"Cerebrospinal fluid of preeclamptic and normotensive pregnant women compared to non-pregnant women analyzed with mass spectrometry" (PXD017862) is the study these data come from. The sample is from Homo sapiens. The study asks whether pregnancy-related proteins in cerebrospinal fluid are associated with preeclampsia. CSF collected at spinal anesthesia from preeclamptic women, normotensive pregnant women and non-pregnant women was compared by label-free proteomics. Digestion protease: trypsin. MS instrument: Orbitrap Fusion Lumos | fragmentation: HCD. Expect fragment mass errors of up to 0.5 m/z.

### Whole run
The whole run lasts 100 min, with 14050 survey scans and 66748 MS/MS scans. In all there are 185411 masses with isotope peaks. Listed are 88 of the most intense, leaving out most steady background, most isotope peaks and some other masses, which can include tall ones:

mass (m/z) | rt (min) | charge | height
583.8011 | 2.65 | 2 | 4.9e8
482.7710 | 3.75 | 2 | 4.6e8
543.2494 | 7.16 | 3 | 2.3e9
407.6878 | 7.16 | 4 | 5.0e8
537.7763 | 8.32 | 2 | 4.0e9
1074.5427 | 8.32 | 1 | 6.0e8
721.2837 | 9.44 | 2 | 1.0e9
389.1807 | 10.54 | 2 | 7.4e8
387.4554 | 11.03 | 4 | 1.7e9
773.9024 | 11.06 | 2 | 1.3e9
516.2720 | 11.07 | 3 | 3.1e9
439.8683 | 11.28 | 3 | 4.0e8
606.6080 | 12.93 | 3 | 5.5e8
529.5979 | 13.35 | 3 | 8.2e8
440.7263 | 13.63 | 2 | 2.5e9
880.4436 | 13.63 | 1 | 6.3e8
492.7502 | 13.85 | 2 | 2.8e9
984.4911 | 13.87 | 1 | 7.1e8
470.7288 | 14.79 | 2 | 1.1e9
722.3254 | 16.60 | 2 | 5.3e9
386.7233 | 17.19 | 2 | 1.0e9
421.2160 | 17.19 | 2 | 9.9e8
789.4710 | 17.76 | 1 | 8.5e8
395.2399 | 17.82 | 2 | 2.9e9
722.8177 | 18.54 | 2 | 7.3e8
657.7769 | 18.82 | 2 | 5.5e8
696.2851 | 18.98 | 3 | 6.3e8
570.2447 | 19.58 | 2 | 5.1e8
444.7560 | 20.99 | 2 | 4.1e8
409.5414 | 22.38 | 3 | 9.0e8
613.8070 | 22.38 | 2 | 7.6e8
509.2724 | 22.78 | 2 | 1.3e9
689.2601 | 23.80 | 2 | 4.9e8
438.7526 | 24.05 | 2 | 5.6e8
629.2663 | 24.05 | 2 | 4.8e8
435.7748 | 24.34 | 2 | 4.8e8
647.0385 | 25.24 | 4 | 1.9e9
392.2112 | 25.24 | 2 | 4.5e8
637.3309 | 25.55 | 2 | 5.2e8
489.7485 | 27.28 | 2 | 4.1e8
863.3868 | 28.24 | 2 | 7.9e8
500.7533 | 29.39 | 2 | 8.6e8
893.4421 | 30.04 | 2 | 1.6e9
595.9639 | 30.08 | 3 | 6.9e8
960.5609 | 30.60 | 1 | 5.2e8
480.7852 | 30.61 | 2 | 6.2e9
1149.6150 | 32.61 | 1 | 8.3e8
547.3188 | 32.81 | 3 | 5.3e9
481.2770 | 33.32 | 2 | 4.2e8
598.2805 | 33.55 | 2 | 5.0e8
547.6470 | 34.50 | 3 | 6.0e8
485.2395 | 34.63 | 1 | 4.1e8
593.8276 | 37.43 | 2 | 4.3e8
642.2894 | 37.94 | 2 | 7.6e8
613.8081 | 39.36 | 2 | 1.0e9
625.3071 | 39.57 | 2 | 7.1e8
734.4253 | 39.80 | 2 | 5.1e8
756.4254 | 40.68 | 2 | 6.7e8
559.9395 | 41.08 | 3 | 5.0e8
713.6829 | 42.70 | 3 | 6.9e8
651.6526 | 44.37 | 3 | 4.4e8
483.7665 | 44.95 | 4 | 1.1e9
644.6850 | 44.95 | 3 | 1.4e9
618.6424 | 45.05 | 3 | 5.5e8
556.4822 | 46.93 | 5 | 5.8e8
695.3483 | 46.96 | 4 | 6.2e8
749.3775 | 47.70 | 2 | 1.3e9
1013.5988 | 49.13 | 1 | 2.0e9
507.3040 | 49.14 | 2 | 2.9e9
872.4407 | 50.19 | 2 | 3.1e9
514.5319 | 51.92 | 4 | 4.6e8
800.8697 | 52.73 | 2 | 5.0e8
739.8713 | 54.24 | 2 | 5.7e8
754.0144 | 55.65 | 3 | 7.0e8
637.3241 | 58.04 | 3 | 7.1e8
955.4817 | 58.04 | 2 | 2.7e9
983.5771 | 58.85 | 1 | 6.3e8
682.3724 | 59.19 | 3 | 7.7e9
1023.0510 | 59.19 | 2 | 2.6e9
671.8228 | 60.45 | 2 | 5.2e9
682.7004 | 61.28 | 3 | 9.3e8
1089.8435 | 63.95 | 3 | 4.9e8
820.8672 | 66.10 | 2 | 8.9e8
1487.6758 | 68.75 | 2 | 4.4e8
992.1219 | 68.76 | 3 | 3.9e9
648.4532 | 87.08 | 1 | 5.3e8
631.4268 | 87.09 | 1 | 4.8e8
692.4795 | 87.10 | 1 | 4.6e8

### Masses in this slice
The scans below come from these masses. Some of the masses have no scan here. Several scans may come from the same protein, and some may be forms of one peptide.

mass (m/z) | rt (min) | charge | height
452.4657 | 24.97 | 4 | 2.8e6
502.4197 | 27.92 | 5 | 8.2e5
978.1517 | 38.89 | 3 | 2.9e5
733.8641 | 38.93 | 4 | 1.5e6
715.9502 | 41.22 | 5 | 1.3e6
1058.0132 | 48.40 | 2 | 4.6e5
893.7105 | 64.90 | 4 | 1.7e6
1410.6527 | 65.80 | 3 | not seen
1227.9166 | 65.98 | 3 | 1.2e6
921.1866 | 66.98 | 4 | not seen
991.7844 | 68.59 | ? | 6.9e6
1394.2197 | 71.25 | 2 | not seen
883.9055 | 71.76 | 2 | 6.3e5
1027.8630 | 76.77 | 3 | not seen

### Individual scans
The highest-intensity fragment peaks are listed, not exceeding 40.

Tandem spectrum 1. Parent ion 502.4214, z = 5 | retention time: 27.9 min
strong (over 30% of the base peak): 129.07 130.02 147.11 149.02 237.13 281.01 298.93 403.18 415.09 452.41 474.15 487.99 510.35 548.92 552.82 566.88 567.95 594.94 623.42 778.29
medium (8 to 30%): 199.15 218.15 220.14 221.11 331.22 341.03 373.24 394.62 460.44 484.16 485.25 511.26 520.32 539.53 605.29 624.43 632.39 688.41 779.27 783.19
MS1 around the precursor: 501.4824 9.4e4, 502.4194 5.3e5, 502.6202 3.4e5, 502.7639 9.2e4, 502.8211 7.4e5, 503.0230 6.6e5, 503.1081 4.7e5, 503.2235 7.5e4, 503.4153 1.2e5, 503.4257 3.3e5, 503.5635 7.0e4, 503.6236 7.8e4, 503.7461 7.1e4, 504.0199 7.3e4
Likeliest peptide: unknown

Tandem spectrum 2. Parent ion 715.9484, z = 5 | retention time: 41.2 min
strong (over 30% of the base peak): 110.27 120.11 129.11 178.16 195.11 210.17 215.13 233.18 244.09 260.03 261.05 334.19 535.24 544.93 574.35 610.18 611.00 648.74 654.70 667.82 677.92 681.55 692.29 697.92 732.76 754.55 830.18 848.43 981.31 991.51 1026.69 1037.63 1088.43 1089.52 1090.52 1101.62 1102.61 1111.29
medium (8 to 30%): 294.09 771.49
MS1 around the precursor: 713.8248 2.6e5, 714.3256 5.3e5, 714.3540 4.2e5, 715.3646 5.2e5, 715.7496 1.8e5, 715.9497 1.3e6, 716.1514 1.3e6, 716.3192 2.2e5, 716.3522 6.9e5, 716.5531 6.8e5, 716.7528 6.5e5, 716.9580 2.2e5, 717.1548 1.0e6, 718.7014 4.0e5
Likeliest peptide: GHVGQDRVDFGQTEPHTVLFHEPGSSSVWVGGR at M+1
Confidence: 75%
Alternative assignments: GHVGQ[Deamidated]DRVDFGQTEPHTVLFHEPGSSSVWVGGR (prob. 5%); another sequence or form (prob. 20%)
Peak annotations, assuming the first: {"imm(H)": 110.27, "imm(F)": 120.11, "b2": 195.11, "b3": 294.09, "y11++": 544.93, "y5": 574.35, "b19+++": 692.29, "b18++": 981.31, "y10": 991.51, "b19++": 1037.63, "y11": 1088.43, "b20++": 1111.29}

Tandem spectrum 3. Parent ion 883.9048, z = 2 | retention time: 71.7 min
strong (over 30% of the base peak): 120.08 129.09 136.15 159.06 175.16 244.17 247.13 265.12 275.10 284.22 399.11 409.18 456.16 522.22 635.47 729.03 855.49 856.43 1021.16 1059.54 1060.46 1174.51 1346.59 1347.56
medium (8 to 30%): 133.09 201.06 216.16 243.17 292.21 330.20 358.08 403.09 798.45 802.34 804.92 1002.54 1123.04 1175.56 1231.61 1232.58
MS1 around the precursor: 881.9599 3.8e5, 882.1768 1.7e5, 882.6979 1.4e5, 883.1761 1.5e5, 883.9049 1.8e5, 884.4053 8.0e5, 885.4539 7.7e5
Likeliest peptide: EYQN[Deamidated]GDGFGYLLSFR
Confidence: 40%
Alternative assignments: another sequence or form (prob. 60%)
Peak annotations: {"imm(F)": 120.08, "imm(Y)": 136.15, "y1": 175.16, "a2": 265.12, "b2-H2O": 275.10, "b3-H2O": 403.09, "y3": 409.18, "y4": 522.22, "y5": 635.47, "y6": 798.45, "y7": 855.49, "y7 iso1": 856.43, "y8": 1002.54, "y9": 1059.54, "y9 iso1": 1060.46, "y10": 1174.51, "y10 iso1": 1175.56, "y11": 1231.61, "y11 iso1": 1232.58, "y12": 1346.59, "y12 iso1": 1347.56}

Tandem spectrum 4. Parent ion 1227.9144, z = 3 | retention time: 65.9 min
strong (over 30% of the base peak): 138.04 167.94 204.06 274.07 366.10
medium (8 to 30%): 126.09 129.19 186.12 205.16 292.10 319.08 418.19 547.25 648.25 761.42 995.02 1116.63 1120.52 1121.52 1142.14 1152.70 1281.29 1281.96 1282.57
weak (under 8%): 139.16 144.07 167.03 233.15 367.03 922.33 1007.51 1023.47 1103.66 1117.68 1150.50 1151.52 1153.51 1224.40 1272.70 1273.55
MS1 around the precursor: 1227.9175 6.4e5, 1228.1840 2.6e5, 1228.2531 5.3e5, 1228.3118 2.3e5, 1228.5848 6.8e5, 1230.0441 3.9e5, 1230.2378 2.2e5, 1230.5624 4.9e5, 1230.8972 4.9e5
Likeliest peptide: GTVC[Carbamidomethyl]FYGHLDVQPADRGDGWLTDPYVLTEVDGK at M+1
Confidence: 90%
Peak annotations: {"y2-H2O": 186.12, "y2": 204.06, "y5++": 274.07, "y3": 319.08, "y4": 418.19, "y5": 547.25, "y6": 648.25, "y7": 761.42, "b8": 922.33, "b18++": 995.02, "a9": 1007.51, "b20++": 1116.63, "y10": 1120.52, "y10 iso1": 1121.52, "y30+++": 1142.14, "b10": 1150.50, "y21++": 1152.70, "b23++": 1281.29}

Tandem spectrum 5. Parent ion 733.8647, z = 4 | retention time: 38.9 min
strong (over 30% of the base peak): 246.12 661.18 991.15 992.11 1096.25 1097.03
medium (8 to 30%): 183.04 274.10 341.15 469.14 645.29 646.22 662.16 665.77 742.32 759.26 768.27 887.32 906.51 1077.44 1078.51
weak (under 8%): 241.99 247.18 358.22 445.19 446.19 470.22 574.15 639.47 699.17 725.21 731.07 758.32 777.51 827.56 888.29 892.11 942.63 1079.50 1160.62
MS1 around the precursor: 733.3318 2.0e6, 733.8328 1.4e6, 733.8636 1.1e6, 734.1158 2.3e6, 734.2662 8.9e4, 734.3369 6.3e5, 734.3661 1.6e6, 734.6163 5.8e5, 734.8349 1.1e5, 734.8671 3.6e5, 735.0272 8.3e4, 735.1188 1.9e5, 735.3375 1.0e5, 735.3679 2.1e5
Likeliest peptide: C[Carbamidomethyl]LPDQQPIPTETFQVADRHPEVAQR
Confidence: 90%
Peak annotations: {"a2": 246.12, "b2": 274.10, "y12+++ or b4-NH3": 469.14, "y11++": 639.47, "y17+++": 661.18, "y6": 699.17, "y19+++": 731.07, "b6": 742.32, "y14++": 827.56, "y23+++": 887.32, "y15++": 892.11, "y16++": 942.63, "y17++": 991.15, "y19++": 1096.25}

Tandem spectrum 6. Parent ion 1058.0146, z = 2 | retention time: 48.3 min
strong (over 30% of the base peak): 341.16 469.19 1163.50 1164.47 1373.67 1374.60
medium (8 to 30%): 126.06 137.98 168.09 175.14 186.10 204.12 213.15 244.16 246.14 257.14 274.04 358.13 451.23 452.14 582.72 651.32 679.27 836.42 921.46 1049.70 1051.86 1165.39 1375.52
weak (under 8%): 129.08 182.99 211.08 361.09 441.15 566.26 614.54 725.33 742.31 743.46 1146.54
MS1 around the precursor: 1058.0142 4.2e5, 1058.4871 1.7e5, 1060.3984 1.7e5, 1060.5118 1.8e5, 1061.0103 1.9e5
Against scan 5, the neutral mass is about 817.42 Da lighter. Shared peaks include scan 5's b2 and b6. Moved by the same mass, divided by the ion's charge: that scan's y17++ to 582.72 (y10++ here).
Likeliest peptide: C[Carbamidomethyl]LPDQQPIPTETFQVADR
Confidence: 90%
Peak annotations: {"y1": 175.14, "a2": 246.14, "b2": 274.04, "y3": 361.09, "y10++": 582.72, "b6-NH3": 725.33, "b6": 742.31, "y7": 836.42, "y16++": 921.46, "y10-NH3": 1146.54, "y10": 1163.50, "y10 iso1": 1164.47, "y12": 1373.67, "y12 iso1": 1374.60}

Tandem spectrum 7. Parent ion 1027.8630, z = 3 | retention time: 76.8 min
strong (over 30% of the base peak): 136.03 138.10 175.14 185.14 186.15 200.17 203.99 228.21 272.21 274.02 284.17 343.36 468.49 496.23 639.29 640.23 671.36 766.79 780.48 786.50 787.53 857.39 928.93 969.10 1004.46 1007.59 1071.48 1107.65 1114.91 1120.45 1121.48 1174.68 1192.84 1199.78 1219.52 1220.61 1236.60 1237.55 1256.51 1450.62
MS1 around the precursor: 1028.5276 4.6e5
Likeliest peptide: ARFPAETYALVGQQVTLECFAFGNPVPR
Confidence: 99%
Peak annotations: {"imm(Y)": 136.03, "y1": 175.14, "y3++": 186.15, "a2": 200.17, "b2": 228.21, "y2": 272.21, "y4": 468.49, "y6": 639.29, "b14++": 766.79, "y7": 786.50, "y8": 857.39, "y9": 1004.46, "b9": 1007.59, "y10": 1107.65, "b10": 1120.45, "b10 iso1": 1121.48, "y11": 1236.60, "y11 iso1": 1237.55, "y13": 1450.62}

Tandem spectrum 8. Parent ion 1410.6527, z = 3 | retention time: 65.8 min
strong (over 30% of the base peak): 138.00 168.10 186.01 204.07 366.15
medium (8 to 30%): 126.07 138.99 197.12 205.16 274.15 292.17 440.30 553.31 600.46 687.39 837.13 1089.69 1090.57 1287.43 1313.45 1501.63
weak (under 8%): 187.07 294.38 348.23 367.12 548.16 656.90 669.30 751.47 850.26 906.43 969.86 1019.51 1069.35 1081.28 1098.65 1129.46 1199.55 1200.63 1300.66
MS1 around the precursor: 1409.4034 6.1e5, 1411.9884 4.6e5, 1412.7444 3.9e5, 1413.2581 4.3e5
Likeliest peptide: KVDGSLSPQWTTAEPTLQIPSVSFEDEGTYEC[Carbamidomethyl]EAENSK
Confidence: 90%
Peak annotations: {"y3": 348.23, "y5": 548.16, "b6 or b11++": 600.46, "b7-H2O": 669.30, "b7": 687.39, "y7": 837.13, "b16++": 850.26, "b17++": 906.43, "y19++": 1089.69, "b10": 1098.65, "y9": 1129.46, "b11": 1199.55, "y11": 1287.43, "b12": 1300.66}

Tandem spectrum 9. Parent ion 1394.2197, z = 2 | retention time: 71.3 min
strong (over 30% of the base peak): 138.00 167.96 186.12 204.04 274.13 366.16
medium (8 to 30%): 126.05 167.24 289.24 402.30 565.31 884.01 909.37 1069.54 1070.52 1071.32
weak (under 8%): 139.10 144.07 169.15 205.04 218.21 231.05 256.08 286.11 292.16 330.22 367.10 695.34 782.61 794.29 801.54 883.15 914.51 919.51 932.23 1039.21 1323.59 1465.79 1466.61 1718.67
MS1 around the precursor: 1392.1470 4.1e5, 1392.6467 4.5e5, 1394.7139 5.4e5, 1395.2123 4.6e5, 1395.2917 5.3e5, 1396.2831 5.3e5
Likeliest peptide: MVVSMTLGLHPWIANIDDTQYLAAK
Confidence: 99%
Peak annotations: {"y2": 218.21, "b2": 231.05, "y3": 289.24, "b3": 330.22, "y4": 402.30, "y5": 565.31, "y7": 794.29, "b8-H2O": 801.54, "y8": 909.37, "b9-H2O": 914.51, "y16-H2O++": 919.51, "b9": 932.23, "b10": 1069.54, "b10 iso1": 1070.52, "b13": 1465.79, "y15": 1718.67}

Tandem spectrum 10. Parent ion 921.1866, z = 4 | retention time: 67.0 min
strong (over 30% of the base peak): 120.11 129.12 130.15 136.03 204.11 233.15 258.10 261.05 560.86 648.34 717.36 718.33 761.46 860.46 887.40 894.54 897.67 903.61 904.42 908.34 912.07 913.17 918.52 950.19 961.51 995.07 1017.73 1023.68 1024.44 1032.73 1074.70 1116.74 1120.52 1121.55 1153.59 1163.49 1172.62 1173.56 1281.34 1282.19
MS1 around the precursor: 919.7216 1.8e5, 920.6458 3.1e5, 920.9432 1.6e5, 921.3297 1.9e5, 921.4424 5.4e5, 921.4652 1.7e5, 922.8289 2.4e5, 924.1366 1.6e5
Likeliest peptide: GTVC[Carbamidomethyl]FYGHLDVQPADRGDGWLTDPYVLTEVDGK at M+1
Confidence: 45%
Alternative assignments: GTVC[Carbamidomethyl]FYGHLDVQ[Deamidated]PADRGDGWLTDPYVLTEVDGK (prob. 25%); another sequence or form (prob. 30%)
The 1 Da shift has two readings: isotope or deamidation.
Peak annotations, assuming the first: {"imm(F)": 120.11, "y1-H2O": 129.12, "imm(Y)": 136.03, "y2": 204.11, "b3": 258.10, "y10++": 560.86, "y6": 648.34, "y7": 761.46, "y8": 860.46, "y16++": 904.42, "b18++": 995.07, "b19++": 1023.68, "b20++": 1116.74, "y10": 1120.52, "y10 iso1": 1121.55, "b23++": 1281.34}

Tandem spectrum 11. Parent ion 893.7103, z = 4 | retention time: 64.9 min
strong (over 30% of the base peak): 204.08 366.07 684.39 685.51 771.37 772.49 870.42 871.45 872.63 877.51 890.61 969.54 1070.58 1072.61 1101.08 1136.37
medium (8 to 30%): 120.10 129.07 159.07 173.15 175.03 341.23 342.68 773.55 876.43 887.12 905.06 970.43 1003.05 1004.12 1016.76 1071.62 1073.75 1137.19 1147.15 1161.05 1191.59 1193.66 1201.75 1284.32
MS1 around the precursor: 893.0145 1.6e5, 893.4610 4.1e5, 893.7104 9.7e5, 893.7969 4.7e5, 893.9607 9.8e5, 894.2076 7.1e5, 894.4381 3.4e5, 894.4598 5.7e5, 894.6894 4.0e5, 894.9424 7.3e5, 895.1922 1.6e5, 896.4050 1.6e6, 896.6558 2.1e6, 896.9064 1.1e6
Likeliest peptide: QQTPDKPSPNMFYIDPEKGDIVTVVSPALLDR at M+1
Confidence: 85%
Alternative assignments: another sequence or form (prob. 15%)
Peak annotations: {"imm(F)": 120.10, "b2++": 129.07, "y1": 175.03, "y6++": 342.68, "y6": 684.39, "y6 iso1": 685.51, "y7": 771.37, "y7 iso1": 772.49, "y8": 870.42, "y8 iso1": 871.45, "y17++": 905.06, "y9": 969.54, "y9 iso1": 970.43, "y10": 1070.58, "y10 iso1": 1071.62, "y20++": 1101.08, "b21++": 1201.75}

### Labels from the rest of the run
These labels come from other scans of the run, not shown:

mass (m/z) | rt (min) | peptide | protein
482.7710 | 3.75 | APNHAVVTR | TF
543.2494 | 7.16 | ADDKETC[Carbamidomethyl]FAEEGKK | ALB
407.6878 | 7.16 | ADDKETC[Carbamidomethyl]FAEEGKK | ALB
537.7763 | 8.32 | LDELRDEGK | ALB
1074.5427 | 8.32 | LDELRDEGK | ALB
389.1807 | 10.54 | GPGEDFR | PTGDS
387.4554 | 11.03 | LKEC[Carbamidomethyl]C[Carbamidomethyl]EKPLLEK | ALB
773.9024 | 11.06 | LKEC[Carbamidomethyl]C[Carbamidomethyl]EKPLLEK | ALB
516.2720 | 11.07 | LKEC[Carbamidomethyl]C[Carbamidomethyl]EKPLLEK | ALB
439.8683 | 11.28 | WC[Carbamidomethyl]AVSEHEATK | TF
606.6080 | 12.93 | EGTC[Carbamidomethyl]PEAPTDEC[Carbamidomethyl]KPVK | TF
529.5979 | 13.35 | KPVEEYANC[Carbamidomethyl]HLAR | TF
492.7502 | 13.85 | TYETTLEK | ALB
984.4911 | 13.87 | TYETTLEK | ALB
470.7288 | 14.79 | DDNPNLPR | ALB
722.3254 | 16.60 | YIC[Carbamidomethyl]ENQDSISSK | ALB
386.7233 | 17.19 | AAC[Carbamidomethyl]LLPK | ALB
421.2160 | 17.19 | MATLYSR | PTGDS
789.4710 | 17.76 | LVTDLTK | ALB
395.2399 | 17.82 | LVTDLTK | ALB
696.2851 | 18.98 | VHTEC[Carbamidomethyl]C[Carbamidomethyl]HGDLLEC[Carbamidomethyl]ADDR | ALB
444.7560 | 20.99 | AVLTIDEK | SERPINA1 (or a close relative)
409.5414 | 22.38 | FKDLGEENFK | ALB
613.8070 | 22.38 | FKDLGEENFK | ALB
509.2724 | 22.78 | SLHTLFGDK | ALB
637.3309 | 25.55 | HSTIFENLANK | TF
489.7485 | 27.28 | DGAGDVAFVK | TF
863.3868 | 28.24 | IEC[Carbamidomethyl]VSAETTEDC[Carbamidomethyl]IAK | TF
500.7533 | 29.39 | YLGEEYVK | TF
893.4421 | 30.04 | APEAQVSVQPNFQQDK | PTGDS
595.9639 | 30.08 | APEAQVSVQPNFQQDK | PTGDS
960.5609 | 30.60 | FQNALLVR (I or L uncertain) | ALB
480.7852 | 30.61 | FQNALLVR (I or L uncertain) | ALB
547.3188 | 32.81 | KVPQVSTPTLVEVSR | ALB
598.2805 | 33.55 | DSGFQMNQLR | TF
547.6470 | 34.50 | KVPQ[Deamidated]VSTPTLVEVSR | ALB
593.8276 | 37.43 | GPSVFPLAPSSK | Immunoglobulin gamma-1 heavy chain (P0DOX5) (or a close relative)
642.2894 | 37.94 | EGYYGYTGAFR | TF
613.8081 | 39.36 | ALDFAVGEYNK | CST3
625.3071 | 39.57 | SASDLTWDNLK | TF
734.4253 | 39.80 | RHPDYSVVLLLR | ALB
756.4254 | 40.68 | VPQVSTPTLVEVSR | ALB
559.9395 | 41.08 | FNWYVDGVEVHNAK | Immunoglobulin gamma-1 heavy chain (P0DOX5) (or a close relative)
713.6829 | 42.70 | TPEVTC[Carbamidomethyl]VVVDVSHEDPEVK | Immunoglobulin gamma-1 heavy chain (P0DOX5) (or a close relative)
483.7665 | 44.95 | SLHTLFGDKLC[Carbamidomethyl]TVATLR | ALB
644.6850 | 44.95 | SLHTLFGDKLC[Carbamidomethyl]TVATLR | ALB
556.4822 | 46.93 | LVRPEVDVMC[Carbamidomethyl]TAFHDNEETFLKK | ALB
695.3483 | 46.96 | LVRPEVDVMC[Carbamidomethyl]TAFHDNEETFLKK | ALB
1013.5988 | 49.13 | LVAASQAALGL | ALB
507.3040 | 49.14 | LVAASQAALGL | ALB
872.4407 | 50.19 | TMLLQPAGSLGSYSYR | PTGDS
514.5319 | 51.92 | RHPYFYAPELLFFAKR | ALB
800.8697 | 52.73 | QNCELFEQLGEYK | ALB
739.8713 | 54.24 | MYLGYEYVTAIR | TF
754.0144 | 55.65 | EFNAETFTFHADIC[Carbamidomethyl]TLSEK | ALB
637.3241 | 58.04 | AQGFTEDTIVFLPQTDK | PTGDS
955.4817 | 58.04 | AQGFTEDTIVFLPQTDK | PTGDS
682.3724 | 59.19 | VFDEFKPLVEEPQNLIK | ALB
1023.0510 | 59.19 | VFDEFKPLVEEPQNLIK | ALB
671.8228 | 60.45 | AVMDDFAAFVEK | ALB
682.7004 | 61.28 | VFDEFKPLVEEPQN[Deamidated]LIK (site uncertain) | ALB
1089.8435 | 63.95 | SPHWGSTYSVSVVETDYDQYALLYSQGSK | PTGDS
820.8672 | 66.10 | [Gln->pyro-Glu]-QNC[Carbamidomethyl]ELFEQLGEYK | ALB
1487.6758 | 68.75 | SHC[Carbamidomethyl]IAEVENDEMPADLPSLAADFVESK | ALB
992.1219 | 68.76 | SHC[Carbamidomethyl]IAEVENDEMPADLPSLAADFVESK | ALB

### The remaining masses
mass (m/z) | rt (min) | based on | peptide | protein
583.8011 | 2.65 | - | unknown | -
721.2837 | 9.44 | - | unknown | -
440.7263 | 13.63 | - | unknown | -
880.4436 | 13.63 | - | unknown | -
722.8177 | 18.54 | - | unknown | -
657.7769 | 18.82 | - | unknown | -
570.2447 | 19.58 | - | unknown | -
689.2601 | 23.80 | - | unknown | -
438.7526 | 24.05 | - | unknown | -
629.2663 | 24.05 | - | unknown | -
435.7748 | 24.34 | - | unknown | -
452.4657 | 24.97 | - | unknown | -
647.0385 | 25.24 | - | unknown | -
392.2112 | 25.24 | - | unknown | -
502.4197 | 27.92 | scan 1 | unknown | -
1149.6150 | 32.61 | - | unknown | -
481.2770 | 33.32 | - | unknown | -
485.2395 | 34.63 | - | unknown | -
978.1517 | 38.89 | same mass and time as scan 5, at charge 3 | C[Carbamidomethyl]LPDQQPIPTETFQVADRHPEVAQR | SEMA7A
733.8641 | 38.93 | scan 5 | C[Carbamidomethyl]LPDQQPIPTETFQVADRHPEVAQR | SEMA7A
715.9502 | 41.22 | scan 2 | GHVGQDRVDFGQTEPHTVLFHEPGSSSVWVGGR at M+1 (uncertain) | SEMA7A, if the peptide is right
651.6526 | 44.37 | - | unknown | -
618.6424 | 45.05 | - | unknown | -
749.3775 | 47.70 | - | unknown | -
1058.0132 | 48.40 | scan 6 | C[Carbamidomethyl]LPDQQPIPTETFQVADR | SEMA7A
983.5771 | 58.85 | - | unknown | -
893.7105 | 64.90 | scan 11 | QQTPDKPSPNMFYIDPEKGDIVTVVSPALLDR at M+1 | CDH13
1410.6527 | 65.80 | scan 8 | KVDGSLSPQWTTAEPTLQIPSVSFEDEGTYEC[Carbamidomethyl]EAENSK | CNTN2
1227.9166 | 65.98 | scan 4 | GTVC[Carbamidomethyl]FYGHLDVQPADRGDGWLTDPYVLTEVDGK at M+1 | CNDP1
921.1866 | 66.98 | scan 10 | GTVC[Carbamidomethyl]FYGHLDVQPADRGDGWLTDPYVLTEVDGK at M+1 (only a guess) | CNDP1, if the peptide is right
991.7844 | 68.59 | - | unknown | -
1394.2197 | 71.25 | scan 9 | MVVSMTLGLHPWIANIDDTQYLAAK | CNDP1
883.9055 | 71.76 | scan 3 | EYQN[Deamidated]GDGFGYLLSFR (only a guess) | CNTN2, if the peptide is right
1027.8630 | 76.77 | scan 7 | ARFPAETYALVGQQVTLECFAFGNPVPR | CNTN2
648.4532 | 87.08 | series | likely a PEG-type polymer or detergent, in a series 44.026 Da apart in neutral mass | -
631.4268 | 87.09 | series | likely a PEG-type polymer or detergent, in a series 44.026 Da apart in neutral mass | -
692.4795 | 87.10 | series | likely a PEG-type polymer or detergent, in a series 44.026 Da apart in neutral mass | -

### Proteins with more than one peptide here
- Scans 4 and 9: 2 peptides of Beta-Ala-His dipeptidase (CNDP1, Q96KN2). These scans cover residues 125-157 and 407-431 of its 507 residues. Scan 10 may belong here too.
- Scans 5 and 6: 2 peptides of Semaphorin-7A (SEMA7A, O75326). These scans cover residues 366-390 of its 666 residues. Scan 2 may belong here too.
- Scans 7 and 8: 2 peptides of Contactin-2 (CNTN2, Q02246). These scans cover residues 243-270 and 275-312 of its 1040 residues. Scan 3 may belong here too.